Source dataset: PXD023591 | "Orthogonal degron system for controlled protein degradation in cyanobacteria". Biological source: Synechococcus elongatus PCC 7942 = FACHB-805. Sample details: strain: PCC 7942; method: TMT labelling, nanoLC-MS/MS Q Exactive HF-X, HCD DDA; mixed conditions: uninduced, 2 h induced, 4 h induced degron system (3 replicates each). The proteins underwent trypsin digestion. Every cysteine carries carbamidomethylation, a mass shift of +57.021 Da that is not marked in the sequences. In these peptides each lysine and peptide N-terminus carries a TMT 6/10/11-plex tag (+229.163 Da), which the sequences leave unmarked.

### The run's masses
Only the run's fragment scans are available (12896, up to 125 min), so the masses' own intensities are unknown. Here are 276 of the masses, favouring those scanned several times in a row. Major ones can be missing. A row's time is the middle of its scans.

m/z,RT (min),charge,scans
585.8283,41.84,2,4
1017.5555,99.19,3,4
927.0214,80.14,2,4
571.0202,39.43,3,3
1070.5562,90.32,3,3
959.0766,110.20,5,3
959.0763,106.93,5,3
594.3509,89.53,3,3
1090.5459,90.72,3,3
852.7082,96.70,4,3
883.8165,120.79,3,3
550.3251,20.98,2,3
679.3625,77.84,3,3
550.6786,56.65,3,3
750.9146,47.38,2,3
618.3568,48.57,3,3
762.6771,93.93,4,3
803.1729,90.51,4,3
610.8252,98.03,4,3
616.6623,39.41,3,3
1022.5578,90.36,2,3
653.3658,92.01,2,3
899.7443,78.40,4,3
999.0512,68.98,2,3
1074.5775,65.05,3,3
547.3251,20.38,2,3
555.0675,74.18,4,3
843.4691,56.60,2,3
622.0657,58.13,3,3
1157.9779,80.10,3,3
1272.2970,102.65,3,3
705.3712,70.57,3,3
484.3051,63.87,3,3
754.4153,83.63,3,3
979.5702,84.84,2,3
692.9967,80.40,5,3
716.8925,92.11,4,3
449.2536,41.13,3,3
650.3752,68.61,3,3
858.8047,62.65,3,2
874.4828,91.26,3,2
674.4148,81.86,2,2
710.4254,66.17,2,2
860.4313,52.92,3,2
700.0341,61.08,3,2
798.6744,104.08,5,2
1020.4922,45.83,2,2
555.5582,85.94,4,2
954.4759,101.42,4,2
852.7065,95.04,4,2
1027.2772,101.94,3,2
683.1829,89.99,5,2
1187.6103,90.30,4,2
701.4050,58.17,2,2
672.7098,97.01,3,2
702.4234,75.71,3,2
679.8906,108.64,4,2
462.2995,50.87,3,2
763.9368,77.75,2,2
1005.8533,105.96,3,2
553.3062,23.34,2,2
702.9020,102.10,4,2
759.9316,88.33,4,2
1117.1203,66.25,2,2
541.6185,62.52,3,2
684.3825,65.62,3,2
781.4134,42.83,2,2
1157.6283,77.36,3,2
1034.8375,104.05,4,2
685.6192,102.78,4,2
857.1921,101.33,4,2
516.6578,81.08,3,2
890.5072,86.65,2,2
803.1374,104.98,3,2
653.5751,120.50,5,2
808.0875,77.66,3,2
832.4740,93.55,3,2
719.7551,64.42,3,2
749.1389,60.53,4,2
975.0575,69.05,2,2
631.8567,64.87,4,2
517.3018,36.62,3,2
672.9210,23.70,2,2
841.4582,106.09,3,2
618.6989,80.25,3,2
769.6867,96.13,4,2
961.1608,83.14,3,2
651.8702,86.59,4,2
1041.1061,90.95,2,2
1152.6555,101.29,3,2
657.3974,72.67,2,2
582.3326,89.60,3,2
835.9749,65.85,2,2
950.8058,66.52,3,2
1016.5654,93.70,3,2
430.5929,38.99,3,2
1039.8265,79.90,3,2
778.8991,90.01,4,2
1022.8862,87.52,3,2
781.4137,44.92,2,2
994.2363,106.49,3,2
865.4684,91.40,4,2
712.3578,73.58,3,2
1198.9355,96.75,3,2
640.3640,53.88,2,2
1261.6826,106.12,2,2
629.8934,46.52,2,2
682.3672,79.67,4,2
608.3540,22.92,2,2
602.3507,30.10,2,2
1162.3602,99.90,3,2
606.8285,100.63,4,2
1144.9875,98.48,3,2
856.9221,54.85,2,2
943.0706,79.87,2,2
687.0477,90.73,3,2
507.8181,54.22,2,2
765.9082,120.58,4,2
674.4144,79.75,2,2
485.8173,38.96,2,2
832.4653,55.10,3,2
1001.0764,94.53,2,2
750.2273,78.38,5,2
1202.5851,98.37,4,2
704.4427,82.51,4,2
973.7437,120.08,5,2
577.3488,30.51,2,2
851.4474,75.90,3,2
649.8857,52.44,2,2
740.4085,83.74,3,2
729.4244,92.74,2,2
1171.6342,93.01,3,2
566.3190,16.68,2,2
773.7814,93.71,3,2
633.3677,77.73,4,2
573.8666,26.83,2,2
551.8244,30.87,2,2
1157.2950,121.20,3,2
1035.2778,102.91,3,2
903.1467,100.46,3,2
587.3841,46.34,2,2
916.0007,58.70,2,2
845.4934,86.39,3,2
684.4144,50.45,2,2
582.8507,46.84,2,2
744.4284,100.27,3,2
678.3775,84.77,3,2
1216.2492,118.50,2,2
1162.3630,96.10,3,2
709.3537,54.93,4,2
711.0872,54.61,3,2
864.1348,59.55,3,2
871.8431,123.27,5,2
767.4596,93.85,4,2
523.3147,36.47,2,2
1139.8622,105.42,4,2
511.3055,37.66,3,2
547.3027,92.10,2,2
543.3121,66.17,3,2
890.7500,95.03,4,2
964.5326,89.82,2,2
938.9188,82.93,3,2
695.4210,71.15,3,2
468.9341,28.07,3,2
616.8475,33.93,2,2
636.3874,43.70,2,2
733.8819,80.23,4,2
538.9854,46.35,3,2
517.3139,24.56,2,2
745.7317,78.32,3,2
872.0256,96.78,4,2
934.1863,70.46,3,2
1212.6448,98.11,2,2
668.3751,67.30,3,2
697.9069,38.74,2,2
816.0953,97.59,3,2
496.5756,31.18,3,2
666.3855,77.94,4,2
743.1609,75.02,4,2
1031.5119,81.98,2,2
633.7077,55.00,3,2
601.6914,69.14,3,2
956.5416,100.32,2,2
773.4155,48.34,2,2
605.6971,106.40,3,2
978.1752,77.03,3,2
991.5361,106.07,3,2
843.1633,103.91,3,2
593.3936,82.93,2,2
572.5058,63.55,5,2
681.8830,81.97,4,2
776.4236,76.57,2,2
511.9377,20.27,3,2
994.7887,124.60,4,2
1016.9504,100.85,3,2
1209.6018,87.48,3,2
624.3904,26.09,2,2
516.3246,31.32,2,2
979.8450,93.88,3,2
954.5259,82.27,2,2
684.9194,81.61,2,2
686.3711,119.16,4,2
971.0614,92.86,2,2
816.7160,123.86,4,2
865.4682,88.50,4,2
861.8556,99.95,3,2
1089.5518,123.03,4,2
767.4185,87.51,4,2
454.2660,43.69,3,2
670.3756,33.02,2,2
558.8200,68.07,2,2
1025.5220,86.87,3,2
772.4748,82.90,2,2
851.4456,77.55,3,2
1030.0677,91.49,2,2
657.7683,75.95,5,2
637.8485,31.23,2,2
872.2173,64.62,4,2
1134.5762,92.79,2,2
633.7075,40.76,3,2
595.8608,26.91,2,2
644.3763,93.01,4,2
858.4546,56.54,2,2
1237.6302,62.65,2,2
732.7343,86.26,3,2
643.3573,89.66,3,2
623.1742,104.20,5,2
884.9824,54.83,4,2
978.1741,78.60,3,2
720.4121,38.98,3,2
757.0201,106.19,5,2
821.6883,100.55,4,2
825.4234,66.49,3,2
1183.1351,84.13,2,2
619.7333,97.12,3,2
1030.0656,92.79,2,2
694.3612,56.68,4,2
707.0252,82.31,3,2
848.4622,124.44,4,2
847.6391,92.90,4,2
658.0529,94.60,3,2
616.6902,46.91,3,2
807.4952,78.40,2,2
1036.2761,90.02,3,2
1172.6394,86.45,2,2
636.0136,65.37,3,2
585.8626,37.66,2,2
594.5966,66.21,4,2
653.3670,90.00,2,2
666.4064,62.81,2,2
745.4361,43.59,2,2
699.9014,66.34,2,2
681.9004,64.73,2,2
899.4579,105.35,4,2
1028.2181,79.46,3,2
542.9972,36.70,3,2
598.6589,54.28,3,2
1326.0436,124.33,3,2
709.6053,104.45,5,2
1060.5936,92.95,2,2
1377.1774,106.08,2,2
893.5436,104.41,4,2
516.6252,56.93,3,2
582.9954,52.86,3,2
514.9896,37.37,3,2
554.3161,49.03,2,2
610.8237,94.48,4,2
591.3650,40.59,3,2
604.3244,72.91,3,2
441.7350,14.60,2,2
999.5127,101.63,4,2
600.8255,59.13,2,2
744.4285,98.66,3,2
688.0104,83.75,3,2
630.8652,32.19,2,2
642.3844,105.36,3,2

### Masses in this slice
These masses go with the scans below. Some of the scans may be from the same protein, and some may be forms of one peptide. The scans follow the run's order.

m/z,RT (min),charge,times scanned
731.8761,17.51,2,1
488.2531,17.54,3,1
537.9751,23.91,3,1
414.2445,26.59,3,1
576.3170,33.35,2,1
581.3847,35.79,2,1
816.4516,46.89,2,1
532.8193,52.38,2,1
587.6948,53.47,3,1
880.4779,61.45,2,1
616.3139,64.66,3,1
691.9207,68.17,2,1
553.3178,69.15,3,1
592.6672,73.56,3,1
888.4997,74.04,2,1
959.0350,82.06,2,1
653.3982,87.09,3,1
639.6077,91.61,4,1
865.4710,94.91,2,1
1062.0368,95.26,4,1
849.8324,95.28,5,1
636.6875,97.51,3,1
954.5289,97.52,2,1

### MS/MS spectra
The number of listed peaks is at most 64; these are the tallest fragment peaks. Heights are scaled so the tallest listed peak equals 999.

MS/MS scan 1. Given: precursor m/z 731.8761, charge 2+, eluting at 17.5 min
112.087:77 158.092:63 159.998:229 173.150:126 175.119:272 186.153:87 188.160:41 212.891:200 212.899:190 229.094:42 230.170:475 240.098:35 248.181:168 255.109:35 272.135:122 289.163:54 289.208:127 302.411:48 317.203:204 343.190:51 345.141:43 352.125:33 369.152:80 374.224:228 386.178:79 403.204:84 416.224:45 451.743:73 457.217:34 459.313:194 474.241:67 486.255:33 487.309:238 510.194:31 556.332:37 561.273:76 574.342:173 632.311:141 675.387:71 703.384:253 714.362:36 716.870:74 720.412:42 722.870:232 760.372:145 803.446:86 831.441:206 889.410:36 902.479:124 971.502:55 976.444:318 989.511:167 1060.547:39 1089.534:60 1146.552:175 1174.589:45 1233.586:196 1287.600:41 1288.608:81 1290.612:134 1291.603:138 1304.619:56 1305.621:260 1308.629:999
ID: SGISEQASANNR (99%)
Identified fragments: 112.087 = imm(R-NH3), 158.092 = y1-NH3, 175.119 = y1, 229.094 = internal NN, 230.170 = cleaved tag, 272.135 = y2-NH3, 289.163 = y2, 289.208 = a1, 317.203 = b1, 345.141 = internal SEQ, 374.224 = b2, 386.178 = y3-NH3, 403.204 = y3, 457.217 = y4-NH3, 459.313 = a3, 474.241 = y4, 487.309 = b3, 556.332 = b4-H2O, 561.273 = y5, 574.342 = b4, 632.311 = y6, 675.387 = a5, 703.384 = b5, 722.870 = p-H2O++, 760.372 = y7, 803.446 = a6, 831.441 = b6, 889.410 = y8, 902.479 = b7, 971.502 = b8-H2O, 976.444 = y9, 989.511 = b8, 1060.547 = b9, 1089.534 = y10, 1146.552 = y11, 1174.589 = b10

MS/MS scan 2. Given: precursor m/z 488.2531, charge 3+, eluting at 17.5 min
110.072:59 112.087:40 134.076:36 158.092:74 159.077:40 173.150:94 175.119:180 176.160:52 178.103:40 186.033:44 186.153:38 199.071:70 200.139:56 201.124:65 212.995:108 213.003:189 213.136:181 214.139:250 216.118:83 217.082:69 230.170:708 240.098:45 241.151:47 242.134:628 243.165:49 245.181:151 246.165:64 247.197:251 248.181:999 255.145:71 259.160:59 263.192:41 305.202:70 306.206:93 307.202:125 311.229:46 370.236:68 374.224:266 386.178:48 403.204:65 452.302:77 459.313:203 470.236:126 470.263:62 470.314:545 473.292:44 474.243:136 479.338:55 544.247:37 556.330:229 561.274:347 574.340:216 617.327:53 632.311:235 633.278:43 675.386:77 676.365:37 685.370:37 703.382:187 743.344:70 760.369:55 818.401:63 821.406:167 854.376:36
Same neutral mass as scan 1, at another charge and at about the same time. Shared peaks include scan 1's b4, b5, y1, y3, y4, y5, y6 and y7.
ID: SGISEQASANNR (99%)
Identified fragments: 112.087 = imm(R-NH3), 158.092 = y1-NH3, 175.119 = y1, 230.170 = cleaved tag, 374.224 = b2, 386.178 = y3-NH3, 403.204 = y3, 459.313 = a3, 474.243 = y4, 544.247 = y5-NH3, 556.330 = b4-H2O, 561.274 = y5, 574.340 = b4, 632.311 = y6, 675.386 = a5, 685.370 = b5-H2O, 703.382 = b5, 743.344 = y7-NH3, 760.369 = y7

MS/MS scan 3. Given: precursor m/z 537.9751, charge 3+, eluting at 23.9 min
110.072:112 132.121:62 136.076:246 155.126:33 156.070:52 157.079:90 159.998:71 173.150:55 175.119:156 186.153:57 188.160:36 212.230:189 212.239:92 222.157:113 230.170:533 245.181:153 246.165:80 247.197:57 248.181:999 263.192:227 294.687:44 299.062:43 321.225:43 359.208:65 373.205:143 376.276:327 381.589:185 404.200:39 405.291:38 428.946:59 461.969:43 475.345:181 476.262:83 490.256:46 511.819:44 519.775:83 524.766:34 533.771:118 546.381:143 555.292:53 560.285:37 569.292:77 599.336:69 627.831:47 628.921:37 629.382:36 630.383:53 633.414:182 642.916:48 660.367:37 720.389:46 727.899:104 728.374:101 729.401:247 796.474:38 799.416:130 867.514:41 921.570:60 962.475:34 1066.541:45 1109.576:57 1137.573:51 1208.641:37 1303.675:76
ID: TREEAYSAVK (99%)
Identified fragments: 136.076 = imm(Y), 230.170 = cleaved tag, 373.205 = b4++, 376.276 = y1, 475.345 = y2, 490.256 = b6++, 524.766 = b7-H2O++, 533.771 = b7++, 546.381 = y3, 560.285 = b8-H2O++, 569.292 = b8++, 599.336 = b3-NH3, 633.414 = y4, 728.374 = b4-NH3, 796.474 = y5, 799.416 = b5-NH3, 867.514 = y6, 962.475 = b6-NH3, 1066.541 = b7, 1109.576 = a8, 1137.573 = b8

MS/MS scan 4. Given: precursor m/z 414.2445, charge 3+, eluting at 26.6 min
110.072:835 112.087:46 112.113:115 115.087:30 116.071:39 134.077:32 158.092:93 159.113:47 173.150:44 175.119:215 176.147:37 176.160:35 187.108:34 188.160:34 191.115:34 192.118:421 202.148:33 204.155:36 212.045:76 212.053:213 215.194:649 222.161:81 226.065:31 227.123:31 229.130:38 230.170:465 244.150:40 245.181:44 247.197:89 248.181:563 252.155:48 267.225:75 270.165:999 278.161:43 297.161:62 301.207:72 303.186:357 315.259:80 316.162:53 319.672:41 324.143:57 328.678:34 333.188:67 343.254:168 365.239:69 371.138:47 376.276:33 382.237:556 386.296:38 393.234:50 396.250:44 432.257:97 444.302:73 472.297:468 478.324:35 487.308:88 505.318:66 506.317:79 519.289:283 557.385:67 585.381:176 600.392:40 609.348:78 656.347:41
ID: IEIHSVSAR (99%)
Identified fragments: 110.072 = imm(H), 112.087 = imm(R-NH3), 158.092 = y1-NH3, 175.119 = y1, 229.130 = y2-NH3, 230.170 = cleaved tag, 315.259 = a1, 316.162 = y3-NH3, 319.672 = y6-H2O++, 328.678 = y6++, 333.188 = y3, 343.254 = b1, 432.257 = y4, 444.302 = a2, 472.297 = b2, 519.289 = y5, 557.385 = a3, 585.381 = b3, 656.347 = y6

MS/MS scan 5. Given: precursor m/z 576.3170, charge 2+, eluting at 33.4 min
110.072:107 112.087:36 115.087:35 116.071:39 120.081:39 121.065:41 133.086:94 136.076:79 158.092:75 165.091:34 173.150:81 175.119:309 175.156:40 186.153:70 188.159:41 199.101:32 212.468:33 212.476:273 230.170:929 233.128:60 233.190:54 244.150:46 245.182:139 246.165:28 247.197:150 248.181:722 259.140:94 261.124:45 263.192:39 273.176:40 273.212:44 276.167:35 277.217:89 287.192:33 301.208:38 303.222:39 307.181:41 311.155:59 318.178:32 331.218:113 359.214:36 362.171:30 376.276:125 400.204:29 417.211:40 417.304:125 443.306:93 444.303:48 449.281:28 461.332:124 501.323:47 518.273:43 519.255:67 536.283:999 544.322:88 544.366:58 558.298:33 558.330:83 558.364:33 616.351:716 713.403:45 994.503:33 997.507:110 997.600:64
ID: TLGDPYTR (99%)
Identified fragments: 112.087 = imm(R-NH3), 136.076 = imm(Y), 158.092 = y1-NH3, 175.119 = y1, 230.170 = cleaved tag, 259.140 = y2-NH3, 276.167 = y2, 303.222 = a1, 331.218 = b1, 362.171 = internal PYT, 444.303 = b2, 501.323 = b3, 518.273 = y4-H2O, 519.255 = y4-NH3, 536.283 = y4, 616.351 = b4, 713.403 = b5

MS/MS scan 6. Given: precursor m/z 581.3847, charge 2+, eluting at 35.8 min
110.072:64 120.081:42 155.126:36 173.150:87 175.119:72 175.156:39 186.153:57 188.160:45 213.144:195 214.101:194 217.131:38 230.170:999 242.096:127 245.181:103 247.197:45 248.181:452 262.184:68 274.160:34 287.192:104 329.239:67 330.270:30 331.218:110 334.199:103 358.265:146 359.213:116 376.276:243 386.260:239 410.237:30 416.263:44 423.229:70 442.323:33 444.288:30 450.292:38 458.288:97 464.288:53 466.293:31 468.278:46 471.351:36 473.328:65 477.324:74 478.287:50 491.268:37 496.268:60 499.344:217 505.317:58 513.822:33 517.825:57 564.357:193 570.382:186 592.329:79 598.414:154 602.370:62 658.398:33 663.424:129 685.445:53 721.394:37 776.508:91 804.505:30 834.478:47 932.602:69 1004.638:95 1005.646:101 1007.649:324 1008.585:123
ID: GVIVSTK (99%)
Identified fragments: 230.170 = cleaved tag, 287.192 = b1, 358.265 = a2, 376.276 = y1, 386.260 = b2, 471.351 = a3, 477.324 = y2, 499.344 = b3, 564.357 = y3, 598.414 = b4, 663.424 = y4, 685.445 = b5, 776.508 = y5

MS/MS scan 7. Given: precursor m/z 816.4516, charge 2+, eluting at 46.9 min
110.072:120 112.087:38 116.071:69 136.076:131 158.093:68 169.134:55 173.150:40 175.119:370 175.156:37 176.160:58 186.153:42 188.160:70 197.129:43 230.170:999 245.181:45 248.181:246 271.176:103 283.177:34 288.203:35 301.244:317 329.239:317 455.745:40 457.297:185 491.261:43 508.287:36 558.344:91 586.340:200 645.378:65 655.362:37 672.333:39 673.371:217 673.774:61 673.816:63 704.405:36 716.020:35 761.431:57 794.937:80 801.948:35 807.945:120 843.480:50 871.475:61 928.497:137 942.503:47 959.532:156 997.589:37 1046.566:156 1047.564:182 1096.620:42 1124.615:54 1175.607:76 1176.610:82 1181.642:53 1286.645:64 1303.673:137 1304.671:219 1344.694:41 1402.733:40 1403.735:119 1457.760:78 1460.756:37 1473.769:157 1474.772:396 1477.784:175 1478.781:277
ID: VQESPTGPVGYIR (99%)
Identified fragments: 112.087 = imm(R-NH3), 136.076 = imm(Y), 158.093 = y1-NH3, 169.134 = internal PV-CO, 175.119 = y1, 197.129 = internal PV, 230.170 = cleaved tag, 271.176 = y2-NH3, 288.203 = y2, 301.244 = a1, 329.239 = b1, 457.297 = b2, 491.261 = y4-NH3, 508.287 = y4, 558.344 = a3, 586.340 = b3, 645.378 = a4, 655.362 = b4-H2O, 673.371 = b4, 704.405 = y6, 761.431 = y7, 807.945 = p-NH3++, 843.480 = a6, 871.475 = b6, 928.497 = b7, 942.503 = y9-NH3, 959.532 = y9, 1046.566 = y10, 1047.564 = y10 M+1, 1096.620 = a9, 1124.615 = b9, 1175.607 = y11, 1176.610 = y11 M+1, 1181.642 = b10, 1286.645 = y12-NH3, 1303.673 = y12, 1304.671 = y12 M+1, 1344.694 = b11

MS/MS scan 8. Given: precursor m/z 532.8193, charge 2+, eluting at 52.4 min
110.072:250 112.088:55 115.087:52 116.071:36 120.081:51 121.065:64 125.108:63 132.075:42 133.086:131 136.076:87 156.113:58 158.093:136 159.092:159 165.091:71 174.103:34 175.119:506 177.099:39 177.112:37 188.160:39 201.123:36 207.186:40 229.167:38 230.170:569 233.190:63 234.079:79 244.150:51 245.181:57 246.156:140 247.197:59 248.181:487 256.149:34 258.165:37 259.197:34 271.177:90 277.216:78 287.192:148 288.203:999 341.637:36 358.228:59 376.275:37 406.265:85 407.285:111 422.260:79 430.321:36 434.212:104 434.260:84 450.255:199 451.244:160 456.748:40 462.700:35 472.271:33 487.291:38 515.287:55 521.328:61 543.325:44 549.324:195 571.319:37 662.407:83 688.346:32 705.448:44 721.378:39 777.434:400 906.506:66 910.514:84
ID: GYVLDLR (99%)
Identified fragments: 112.088 = imm(R-NH3), 136.076 = imm(Y), 158.093 = y1-NH3, 175.119 = y1, 230.170 = cleaved tag, 259.197 = a1, 271.177 = y2-NH3, 287.192 = b1, 288.203 = y2, 422.260 = a2, 450.255 = b2, 521.328 = a3, 549.324 = b3, 662.407 = b4, 777.434 = b5

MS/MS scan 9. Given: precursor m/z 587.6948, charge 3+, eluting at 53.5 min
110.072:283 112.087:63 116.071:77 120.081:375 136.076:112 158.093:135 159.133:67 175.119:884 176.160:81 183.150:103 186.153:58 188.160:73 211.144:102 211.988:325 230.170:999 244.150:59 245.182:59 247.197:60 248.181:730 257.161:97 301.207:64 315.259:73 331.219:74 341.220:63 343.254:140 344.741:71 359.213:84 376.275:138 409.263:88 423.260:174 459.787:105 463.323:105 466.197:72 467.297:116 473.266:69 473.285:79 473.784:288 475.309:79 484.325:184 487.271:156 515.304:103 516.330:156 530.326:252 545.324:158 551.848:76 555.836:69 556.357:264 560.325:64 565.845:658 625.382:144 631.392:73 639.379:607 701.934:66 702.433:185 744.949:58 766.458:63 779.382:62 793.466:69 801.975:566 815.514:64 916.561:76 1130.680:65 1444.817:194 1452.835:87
ID: EKETIAFPIVR (99%)
Identified fragments: 112.087 = imm(R-NH3), 120.081 = imm(F), 158.093 = y1-NH3, 175.119 = y1, 230.170 = cleaved tag, 257.161 = y2-NH3, 331.219 = a1, 359.213 = b1, 423.260 = b3++, 467.297 = y4-NH3, 473.784 = b4++, 484.325 = y4, 530.326 = b5++, 565.845 = b6++, 631.392 = y5, 639.379 = b7++, 701.934 = y10++, 702.433 = y6, 815.514 = y7, 916.561 = y8, 1130.680 = b6

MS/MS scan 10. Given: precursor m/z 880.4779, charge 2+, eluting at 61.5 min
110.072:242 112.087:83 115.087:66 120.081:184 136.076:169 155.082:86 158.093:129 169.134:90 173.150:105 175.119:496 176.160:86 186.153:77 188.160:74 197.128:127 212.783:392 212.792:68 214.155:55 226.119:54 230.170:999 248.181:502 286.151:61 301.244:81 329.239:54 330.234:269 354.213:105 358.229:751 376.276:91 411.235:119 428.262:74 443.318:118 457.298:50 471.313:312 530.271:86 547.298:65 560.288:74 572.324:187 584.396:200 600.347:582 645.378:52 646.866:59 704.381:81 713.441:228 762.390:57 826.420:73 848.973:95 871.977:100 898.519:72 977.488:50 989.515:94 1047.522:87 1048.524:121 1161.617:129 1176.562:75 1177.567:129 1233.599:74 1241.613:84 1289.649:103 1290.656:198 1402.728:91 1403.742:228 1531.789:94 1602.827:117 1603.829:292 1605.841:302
ID: QILEANFDATGPVR (99%)
Identified fragments: 112.087 = imm(R-NH3), 120.081 = imm(F), 158.093 = y1-NH3, 175.119 = y1, 230.170 = cleaved tag, 330.234 = a1, 354.213 = y3-NH3, 358.229 = b1, 411.235 = y4-NH3, 428.262 = y4, 443.318 = a2, 471.313 = b2, 584.396 = b3, 600.347 = y6, 713.441 = b4, 898.519 = b6, 1047.522 = y10, 1176.562 = y11, 1289.649 = y12, 1402.728 = y13

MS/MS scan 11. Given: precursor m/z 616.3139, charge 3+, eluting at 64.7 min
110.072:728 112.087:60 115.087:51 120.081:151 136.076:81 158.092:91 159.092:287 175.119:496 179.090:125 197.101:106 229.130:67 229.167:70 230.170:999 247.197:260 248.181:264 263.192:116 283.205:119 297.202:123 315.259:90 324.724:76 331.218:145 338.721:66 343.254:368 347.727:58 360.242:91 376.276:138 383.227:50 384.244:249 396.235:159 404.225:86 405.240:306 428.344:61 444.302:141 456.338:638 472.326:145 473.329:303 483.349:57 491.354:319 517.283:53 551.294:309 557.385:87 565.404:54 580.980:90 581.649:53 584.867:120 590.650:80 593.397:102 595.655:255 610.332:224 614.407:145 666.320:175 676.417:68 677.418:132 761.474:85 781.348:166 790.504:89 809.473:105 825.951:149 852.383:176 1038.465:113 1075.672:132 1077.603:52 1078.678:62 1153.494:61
ID: LLHTDWADDFSAAR (99%)
Identified fragments: 110.072 = imm(H), 112.087 = imm(R-NH3), 120.081 = imm(F), 158.092 = y1-NH3, 159.092 = imm(W), 175.119 = y1, 229.130 = y2-NH3, 230.170 = cleaved tag, 297.202 = b3++, 315.259 = a1, 338.721 = b4-H2O++, 343.254 = b1, 347.727 = b4++, 396.235 = b5-H2O++, 404.225 = y4, 405.240 = b5++, 428.344 = a2, 456.338 = b2, 551.294 = y5, 565.404 = a3, 593.397 = b3, 666.320 = y6, 781.348 = y7, 809.473 = b5, 852.383 = y8, 1038.465 = y9, 1153.494 = y10

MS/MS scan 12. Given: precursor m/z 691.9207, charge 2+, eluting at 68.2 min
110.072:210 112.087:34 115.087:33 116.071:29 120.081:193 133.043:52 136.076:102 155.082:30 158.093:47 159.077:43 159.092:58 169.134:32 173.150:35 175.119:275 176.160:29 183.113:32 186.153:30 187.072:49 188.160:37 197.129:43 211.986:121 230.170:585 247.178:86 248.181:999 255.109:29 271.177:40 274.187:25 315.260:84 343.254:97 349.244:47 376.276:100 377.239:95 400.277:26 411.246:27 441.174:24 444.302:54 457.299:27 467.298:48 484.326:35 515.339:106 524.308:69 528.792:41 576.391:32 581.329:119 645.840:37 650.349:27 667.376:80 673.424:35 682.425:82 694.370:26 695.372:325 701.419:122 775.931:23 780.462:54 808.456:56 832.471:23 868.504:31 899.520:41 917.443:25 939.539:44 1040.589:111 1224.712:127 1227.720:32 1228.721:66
ID: ITAWPTPVIR (99%)
Identified fragments: 112.087 = imm(R-NH3), 158.093 = y1-NH3, 159.092 = imm(W), 175.119 = y1, 230.170 = cleaved tag, 271.177 = y2-NH3, 315.260 = a1, 343.254 = b1, 444.302 = b2, 467.298 = y4-NH3, 484.326 = y4, 515.339 = b3, 673.424 = a4, 682.425 = y6, 701.419 = b4, 780.462 = b5-H2O, 868.504 = y7, 899.520 = b6, 939.539 = y8, 1040.589 = y9

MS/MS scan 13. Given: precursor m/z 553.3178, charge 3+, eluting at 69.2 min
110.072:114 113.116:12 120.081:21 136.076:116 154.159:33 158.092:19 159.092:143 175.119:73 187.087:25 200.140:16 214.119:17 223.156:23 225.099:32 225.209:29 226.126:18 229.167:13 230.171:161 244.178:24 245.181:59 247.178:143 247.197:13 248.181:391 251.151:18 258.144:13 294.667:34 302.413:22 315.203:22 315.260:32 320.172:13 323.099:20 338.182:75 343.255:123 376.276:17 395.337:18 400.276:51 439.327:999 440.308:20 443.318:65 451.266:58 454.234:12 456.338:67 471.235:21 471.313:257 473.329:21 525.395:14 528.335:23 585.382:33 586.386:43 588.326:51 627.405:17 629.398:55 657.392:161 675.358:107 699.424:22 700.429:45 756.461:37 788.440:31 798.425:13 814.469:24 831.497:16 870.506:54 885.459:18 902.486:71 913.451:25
ID: LGAWVNLSHLYR (99%)
Identified fragments: 110.072 = imm(H), 136.076 = imm(Y), 158.092 = y1-NH3, 159.092 = imm(W), 175.119 = y1, 230.171 = cleaved tag, 294.667 = y4++, 315.260 = a1, 320.172 = y2-H2O, 338.182 = y2, 343.255 = b1, 400.276 = b2, 443.318 = a3, 451.266 = y3, 471.235 = internal AWVN, 471.313 = b3, 588.326 = y4, 629.398 = a4, 657.392 = b4, 675.358 = y5, 756.461 = b5, 788.440 = y6, 870.506 = b6, 885.459 = y7-NH3, 902.486 = y7

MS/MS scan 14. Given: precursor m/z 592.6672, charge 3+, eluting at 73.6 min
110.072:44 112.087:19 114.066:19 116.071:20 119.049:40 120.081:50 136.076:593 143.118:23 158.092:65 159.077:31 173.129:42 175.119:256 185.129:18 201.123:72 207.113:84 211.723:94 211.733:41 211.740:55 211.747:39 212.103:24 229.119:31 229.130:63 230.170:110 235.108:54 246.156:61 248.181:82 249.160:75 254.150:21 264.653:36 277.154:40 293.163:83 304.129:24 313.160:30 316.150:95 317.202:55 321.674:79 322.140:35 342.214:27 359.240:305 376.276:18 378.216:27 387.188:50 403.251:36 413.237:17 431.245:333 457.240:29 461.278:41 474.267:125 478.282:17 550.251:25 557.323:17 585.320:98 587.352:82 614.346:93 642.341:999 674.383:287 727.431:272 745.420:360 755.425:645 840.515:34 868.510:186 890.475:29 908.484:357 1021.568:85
ID: SNPGGLLYASIDIAR (99%)
Identified fragments: 112.087 = imm(R-NH3), 136.076 = imm(Y), 158.092 = y1-NH3, 159.077 = internal AS, 173.129 = internal SI-CO, 175.119 = y1, 185.129 = internal IA, 201.123 = internal SI, 207.113 = internal YA-CO, 212.103 = internal NP, 229.119 = internal ID, 229.130 = y2-NH3, 230.170 = cleaved tag, 235.108 = internal YA, 246.156 = y2, 249.160 = internal LY-CO, 277.154 = internal LY, 304.129 = internal YAS-H2O, 316.150 = internal SID, 317.202 = b1, 322.140 = internal YAS, 342.214 = y3-NH3, 359.240 = y3, 387.188 = internal ASID, 403.251 = a2, 413.237 = b2-H2O, 431.245 = b2, 457.240 = y4-NH3, 461.278 = internal LLYA, 474.267 = y4, 557.323 = a4, 585.320 = b4, 587.352 = y5, 614.346 = a5, 642.341 = b5, 674.383 = y6, 727.431 = a6, 745.420 = y7, 755.425 = b6, 840.515 = a7, 868.510 = b7, 890.475 = y8-H2O, 908.484 = y8, 1021.568 = y9

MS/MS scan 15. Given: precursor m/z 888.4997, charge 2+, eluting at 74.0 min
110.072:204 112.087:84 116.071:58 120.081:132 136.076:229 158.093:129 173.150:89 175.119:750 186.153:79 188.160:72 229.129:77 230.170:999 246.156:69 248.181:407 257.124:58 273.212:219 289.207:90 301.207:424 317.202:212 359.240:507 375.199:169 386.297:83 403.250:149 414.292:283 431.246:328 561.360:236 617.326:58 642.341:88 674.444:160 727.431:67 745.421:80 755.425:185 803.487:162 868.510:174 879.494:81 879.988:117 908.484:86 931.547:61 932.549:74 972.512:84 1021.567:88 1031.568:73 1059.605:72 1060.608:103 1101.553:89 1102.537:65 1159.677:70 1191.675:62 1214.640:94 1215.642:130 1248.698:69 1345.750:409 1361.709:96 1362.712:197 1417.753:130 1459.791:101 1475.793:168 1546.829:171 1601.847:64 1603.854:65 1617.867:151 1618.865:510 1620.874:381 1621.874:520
Same neutral mass as scan 14, in a different charge state and at about the same time. The peaks in common include scan 14's b6, b7, y1, y2, y3, y7, y8 and y9.
ID: SNPGGLLYASIDIAR (99%)
Identified fragments: 112.087 = imm(R-NH3), 136.076 = imm(Y), 158.093 = y1-NH3, 175.119 = y1, 229.129 = y2-NH3, 230.170 = cleaved tag, 246.156 = y2, 289.207 = a1, 317.202 = b1, 359.240 = y3, 403.250 = a2, 431.246 = b2, 642.341 = b5, 727.431 = a6, 745.421 = y7, 755.425 = b6, 868.510 = b7, 879.494 = p-H2O++, 879.988 = p-NH3++, 908.484 = y8, 1021.567 = y9, 1031.568 = b8, 1191.675 = y11, 1248.698 = y12, 1345.750 = y13, 1417.753 = b12, 1459.791 = y14

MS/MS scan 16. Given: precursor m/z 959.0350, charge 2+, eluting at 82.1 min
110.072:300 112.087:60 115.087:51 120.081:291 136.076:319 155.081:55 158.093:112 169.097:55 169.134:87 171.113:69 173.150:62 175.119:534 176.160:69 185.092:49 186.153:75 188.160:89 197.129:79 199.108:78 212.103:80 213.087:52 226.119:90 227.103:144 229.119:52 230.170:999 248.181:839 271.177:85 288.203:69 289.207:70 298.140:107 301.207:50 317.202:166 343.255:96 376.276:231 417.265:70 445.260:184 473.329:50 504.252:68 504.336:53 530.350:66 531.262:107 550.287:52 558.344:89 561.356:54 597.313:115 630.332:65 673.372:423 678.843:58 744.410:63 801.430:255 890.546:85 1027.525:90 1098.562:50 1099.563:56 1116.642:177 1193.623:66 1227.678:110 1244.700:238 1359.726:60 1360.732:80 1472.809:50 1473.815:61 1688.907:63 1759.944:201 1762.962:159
ID: SQLDQPEALAFTVLR (99%)
Identified fragments: 112.087 = imm(R-NH3), 120.081 = imm(F), 158.093 = y1-NH3, 175.119 = y1, 230.170 = cleaved tag, 271.177 = y2-NH3, 288.203 = y2, 289.207 = a1, 298.140 = internal PEA, 317.202 = b1, 417.265 = a2, 445.260 = b2, 530.350 = a3, 558.344 = b3, 673.372 = b4, 801.430 = b5, 890.546 = y8, 1027.525 = b7, 1098.562 = b8, 1099.563 = b8 M+1, 1116.642 = y10, 1227.678 = y11-NH3, 1244.700 = y11, 1359.726 = y12, 1360.732 = y12 M+1, 1472.809 = y13, 1473.815 = y13 M+1

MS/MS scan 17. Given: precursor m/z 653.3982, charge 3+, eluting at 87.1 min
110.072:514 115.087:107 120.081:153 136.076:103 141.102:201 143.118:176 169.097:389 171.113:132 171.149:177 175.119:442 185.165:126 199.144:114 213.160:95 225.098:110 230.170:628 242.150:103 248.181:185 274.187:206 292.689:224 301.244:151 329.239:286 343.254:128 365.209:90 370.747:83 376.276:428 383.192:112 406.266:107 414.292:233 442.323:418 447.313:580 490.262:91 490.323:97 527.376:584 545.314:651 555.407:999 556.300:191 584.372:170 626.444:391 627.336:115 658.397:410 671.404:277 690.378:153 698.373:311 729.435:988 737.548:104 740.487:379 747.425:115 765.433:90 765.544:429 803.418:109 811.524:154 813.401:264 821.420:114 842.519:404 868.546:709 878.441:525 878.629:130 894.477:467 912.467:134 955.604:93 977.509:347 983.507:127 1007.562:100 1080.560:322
ID: VLLPLLPAVDAAPFHR (99%)
Identified fragments: 110.072 = imm(H), 120.081 = imm(F), 175.119 = y1, 230.170 = cleaved tag, 301.244 = a1, 329.239 = b1, 383.192 = internal PAVD, 442.323 = b2, 555.407 = b3, 556.300 = y4, 627.336 = y5, 698.373 = y6, 737.548 = a5, 765.544 = b5, 813.401 = y7, 878.629 = b6, 912.467 = y8, 983.507 = y9, 1080.560 = y10
Probable co-eluting peptide: IALVNAGIVGMTVSEVR [z=3] - 274.187 = y2, 414.292 = b2, 490.262 = y4, 527.376 = b3, 626.444 = b4, 690.378 = y6, 740.487 = b5, 811.524 = b6, 821.420 = y7, 868.546 = b7, 878.441 = y8, 977.509 = y9

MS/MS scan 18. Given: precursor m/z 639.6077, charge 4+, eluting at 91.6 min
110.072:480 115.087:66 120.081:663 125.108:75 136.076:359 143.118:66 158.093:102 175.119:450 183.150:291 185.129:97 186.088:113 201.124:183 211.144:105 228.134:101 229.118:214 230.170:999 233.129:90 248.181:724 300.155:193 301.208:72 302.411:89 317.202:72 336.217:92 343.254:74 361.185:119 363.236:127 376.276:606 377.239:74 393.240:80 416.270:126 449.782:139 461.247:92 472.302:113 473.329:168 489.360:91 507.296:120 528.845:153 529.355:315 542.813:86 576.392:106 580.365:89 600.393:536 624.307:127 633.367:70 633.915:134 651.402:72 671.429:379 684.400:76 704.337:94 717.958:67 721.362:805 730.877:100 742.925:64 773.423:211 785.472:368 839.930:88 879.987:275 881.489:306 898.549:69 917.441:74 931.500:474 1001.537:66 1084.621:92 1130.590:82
ID: SVLAANLDALVEAQPLPYTNAR (99%)
Identified fragments: 136.076 = imm(Y), 158.093 = y1-NH3, 175.119 = y1, 230.170 = cleaved tag, 300.155 = internal LDA, 317.202 = b1, 361.185 = y6++, 416.270 = b2, 461.247 = y4, 529.355 = b3, 600.393 = b4, 624.307 = y5, 671.429 = b5, 704.337 = y6-NH3, 721.362 = y6, 785.472 = b6, 898.549 = b7, 931.500 = y8, 1084.621 = b9, 1130.590 = y10

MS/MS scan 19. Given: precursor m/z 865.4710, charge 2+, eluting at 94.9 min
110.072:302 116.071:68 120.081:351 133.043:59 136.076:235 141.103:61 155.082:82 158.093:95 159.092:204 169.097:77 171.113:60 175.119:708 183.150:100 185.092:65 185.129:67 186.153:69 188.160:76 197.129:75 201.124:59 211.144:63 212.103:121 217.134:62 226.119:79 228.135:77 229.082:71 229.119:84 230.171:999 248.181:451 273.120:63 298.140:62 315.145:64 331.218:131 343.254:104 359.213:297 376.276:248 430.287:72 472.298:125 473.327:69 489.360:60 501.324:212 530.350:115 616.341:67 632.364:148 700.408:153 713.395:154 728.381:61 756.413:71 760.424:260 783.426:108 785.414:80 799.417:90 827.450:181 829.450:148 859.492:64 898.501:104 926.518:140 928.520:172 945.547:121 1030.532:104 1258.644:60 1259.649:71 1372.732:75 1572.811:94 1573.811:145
ID: EIIDEVWQVVDR (99%)
Identified fragments: 158.093 = y1-NH3, 159.092 = imm(W), 175.119 = y1, 230.171 = cleaved tag, 273.120 = y2-NH3, 331.218 = a1, 359.213 = b1, 472.298 = b2, 616.341 = y5, 700.408 = b4, 829.450 = b5, 928.520 = b6, 1030.532 = y8, 1258.644 = y10, 1259.649 = y10 M+1

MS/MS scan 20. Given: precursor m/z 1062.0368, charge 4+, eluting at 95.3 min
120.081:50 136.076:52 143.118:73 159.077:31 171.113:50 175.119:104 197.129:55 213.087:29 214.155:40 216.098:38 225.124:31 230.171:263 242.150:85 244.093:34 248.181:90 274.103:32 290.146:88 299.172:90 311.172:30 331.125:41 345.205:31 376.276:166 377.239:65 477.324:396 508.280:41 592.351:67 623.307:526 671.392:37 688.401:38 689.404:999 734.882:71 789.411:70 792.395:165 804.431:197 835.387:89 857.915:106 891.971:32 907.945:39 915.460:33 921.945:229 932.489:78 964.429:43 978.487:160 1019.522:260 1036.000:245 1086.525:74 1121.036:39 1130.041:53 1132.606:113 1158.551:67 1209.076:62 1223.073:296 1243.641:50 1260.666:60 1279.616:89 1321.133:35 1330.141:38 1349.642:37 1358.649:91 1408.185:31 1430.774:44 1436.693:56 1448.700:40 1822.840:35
ID: FMDPDEFKDMQIDTSGELTGVGIQLSQDPDTK (99%)
Identified fragments: 120.081 = imm(F), 143.118 = internal GI-CO, 159.077 = internal TG, 171.113 = internal GI, 213.087 = internal DP, 214.155 = internal QI-CO, 216.098 = internal SQ, 230.171 = cleaved tag, 242.150 = internal QI, 244.093 = internal QD, 274.103 = internal SGE, 299.172 = internal GIQ, 331.125 = internal SQD, 345.205 = y4++, 376.276 = y1, 377.239 = b1, 477.324 = y2, 508.280 = b2, 592.351 = y3, 623.307 = b3, 671.392 = y4-H2O, 689.404 = y4, 734.882 = b8++, 792.395 = b9++, 804.431 = y5, 835.387 = b5, 857.915 = b10++, 915.460 = y6-NH3, 921.945 = b11++, 932.489 = y6, 964.429 = b6, 978.487 = b12++, 1019.522 = y7, 1036.000 = b13++, 1086.525 = b14++, 1121.036 = b15-H2O++, 1130.041 = b15++, 1132.606 = y8, 1158.551 = b16++, 1223.073 = b17++, 1243.641 = y9-NH3, 1260.666 = y9, 1279.616 = b18++, 1321.133 = b19-H2O++, 1330.141 = b19++, 1349.642 = b20-H2O++, 1358.649 = b20++, 1408.185 = b21++, 1430.774 = y11, 1436.693 = b22++

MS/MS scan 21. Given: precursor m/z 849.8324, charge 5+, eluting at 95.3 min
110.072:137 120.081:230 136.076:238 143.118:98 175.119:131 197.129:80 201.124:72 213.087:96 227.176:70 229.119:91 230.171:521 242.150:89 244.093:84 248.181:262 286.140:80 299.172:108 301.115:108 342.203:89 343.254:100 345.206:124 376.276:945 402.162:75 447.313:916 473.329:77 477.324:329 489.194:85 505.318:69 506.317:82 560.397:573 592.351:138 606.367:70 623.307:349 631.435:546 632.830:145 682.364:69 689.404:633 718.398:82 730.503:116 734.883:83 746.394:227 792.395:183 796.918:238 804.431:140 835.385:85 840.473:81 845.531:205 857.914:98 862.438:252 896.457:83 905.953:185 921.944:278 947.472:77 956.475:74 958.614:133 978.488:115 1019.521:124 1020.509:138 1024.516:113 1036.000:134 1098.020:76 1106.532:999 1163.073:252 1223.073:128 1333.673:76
Same neutral mass as scan 20, in a different charge state and at about the same time. The peaks in common include scan 20's b17++, y1, y2, y3, y4, y4++, y5 and y7.
ID: FMDPDEFKDMQIDTSGELTGVGIQLSQDPDTK (90%)
Identified fragments: 120.081 = imm(F), 230.171 = cleaved tag, 299.172 = internal GIQ, 345.206 = y4++, 376.276 = y1, 477.324 = y2, 592.351 = y3, 623.307 = b3, 689.404 = y4, 734.883 = b8++, 792.395 = b9++, 804.431 = y5, 835.385 = b5, 857.914 = b10++, 921.944 = b11++, 978.488 = b12++, 1019.521 = y7, 1036.000 = b13++, 1223.073 = b17++
Probable co-eluting peptide: LYPDRQFDVQTMSTQGDIILDVALAK [z=4] - 447.313 = y2, 506.317 = b2, 560.397 = y3, 631.435 = y4, 718.398 = b4, 730.503 = y5, 845.531 = y6, 958.614 = y7

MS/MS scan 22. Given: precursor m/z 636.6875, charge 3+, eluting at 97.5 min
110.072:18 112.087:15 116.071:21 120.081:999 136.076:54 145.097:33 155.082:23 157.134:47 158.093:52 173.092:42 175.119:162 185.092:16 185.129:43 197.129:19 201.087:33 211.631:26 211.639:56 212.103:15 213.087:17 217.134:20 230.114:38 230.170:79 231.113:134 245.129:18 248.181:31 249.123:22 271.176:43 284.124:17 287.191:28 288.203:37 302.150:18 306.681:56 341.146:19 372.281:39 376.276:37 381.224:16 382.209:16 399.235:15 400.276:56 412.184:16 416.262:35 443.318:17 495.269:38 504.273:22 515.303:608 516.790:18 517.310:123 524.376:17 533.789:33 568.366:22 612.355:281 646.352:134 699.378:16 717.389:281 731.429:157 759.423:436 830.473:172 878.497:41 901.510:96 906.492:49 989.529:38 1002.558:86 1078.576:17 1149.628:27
ID: GLDPFFTALAETQLR (99%)
Identified fragments: 112.087 = imm(R-NH3), 120.081 = imm(F), 145.097 = internal TA-CO, 155.082 = internal TA-H2O, 157.134 = internal AL-CO, 158.093 = y1-NH3, 173.092 = internal TA, 175.119 = y1, 185.092 = internal DP-CO, 185.129 = internal AL, 201.087 = internal AE, 212.103 = internal TQ-H2O, 213.087 = internal DP, 217.134 = internal PF-CO, 230.114 = internal TQ, 230.170 = cleaved tag, 231.113 = internal FT-H2O, 245.129 = internal PF, 249.123 = internal FT, 271.176 = y2-NH3, 287.191 = b1, 288.203 = y2, 372.281 = a2, 399.235 = y3-NH3, 400.276 = b2, 416.262 = y3, 515.303 = b3, 517.310 = y4, 612.355 = b4, 646.352 = y5, 699.378 = y6-H2O, 717.389 = y6, 731.429 = a5, 759.423 = b5, 830.473 = y7, 878.497 = a6, 901.510 = y8, 906.492 = b6, 989.529 = b7-H2O, 1002.558 = y9, 1078.576 = b8, 1149.628 = y10

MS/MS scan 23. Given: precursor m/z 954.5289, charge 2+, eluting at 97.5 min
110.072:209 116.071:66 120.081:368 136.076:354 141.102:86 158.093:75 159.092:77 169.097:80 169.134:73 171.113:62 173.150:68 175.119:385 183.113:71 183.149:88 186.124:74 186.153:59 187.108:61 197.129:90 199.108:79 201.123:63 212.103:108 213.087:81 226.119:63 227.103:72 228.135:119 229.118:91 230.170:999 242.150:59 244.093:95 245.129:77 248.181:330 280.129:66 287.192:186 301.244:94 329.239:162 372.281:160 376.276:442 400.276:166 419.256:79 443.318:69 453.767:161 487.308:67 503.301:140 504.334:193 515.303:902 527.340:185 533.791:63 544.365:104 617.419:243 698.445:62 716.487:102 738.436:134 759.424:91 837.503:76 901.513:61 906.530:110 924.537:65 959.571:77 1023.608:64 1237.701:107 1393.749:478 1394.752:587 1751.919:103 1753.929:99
Same neutral mass as scan 22, at another charge and at about the same time. Shared peaks include that scan's b1, b2, b3, b5, y1 and y8.
ID: GLDPFFTALAETQLR (90%)
Identified fragments: 120.081 = imm(F), 158.093 = y1-NH3, 175.119 = y1, 230.170 = cleaved tag, 287.192 = b1, 372.281 = a2, 400.276 = b2, 487.308 = a3, 515.303 = b3, 759.424 = b5, 901.513 = y8, 1393.749 = y12, 1394.752 = y12 M+1

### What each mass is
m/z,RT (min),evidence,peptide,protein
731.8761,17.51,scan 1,SGISEQASANNR,Carboxyl-terminal-processing protease (Q31QC5)
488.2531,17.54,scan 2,SGISEQASANNR,Carboxyl-terminal-processing protease (Q31QC5)
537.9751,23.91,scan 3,TREEAYSAVK,Carboxyl-terminal-processing protease (Q31QC5)
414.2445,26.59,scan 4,IEIHSVSAR,Carboxyl-terminal-processing protease (Q31QC5)
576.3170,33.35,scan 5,TLGDPYTR,Carboxyl-terminal-processing protease (Q31QC5)
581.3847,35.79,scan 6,GVIVSTK,Carboxyl-terminal-processing protease (Q31QC5)
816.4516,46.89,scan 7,VQESPTGPVGYIR,Carboxyl-terminal-processing protease (Q31QC5)
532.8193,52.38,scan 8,GYVLDLR,Carboxyl-terminal-processing protease (Q31QC5)
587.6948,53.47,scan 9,EKETIAFPIVR,Carboxyl-terminal-processing protease (Q31QC5)
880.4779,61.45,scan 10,QILEANFDATGPVR,DNA-binding domain-containing protein (Q31PM3)
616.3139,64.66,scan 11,LLHTDWADDFSAAR,Synpcc7942_0270
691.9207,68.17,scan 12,ITAWPTPVIR,Synpcc7942_0270
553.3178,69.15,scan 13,LGAWVNLSHLYR,Synpcc7942_0270
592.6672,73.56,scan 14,SNPGGLLYASIDIAR,Carboxyl-terminal-processing protease (Q31QC5)
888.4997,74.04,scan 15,SNPGGLLYASIDIAR,Carboxyl-terminal-processing protease (Q31QC5)
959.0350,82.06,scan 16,SQLDQPEALAFTVLR,Synpcc7942_0270
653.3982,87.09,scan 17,VLLPLLPAVDAAPFHR,DNA-binding domain-containing protein (Q31PM3)
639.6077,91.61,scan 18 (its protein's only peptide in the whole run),SVLAANLDALVEAQPLPYTNAR,txlA (rests on one peptide)
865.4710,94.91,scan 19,EIIDEVWQVVDR,Carboxyl-terminal-processing protease (Q31QC5)
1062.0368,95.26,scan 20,FMDPDEFKDMQIDTSGELTGVGIQLSQDPDTK,Carboxyl-terminal-processing protease (Q31QC5)
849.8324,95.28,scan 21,FMDPDEFKDMQIDTSGELTGVGIQLSQDPDTK,Carboxyl-terminal-processing protease (Q31QC5)
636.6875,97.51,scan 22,GLDPFFTALAETQLR,DNA-binding domain-containing protein (Q31PM3)
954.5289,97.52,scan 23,GLDPFFTALAETQLR,DNA-binding domain-containing protein (Q31PM3)

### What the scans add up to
- Scans 1, 2, 3, 4, 5, 6, 7, 8, 9, 14, 15, 19, 20 and 21: 11 peptides of Carboxyl-terminal-processing protease (Synpcc7942_0712, Q31QC5). These scans cover residues 42-53, 81-90, 95-134, 193-203, 206-227, 253-274, 280-286 and 289-300 of its 425 residues.
- Scans 10, 17, 22 and 23: 3 peptides of DNA-binding domain-containing protein (Synpcc7942_0966, Q31PM3). These scans cover residues 49-78 and 116-130 of its 195 residues.
- Scans 11, 12, 13 and 16: 4 peptides of TPR repeat-containing protein Synpcc7942_0270 (Synpcc7942_0270, P42460). These scans cover residues 59-72, 103-117, 166-175 and 283-294 of its 403 residues.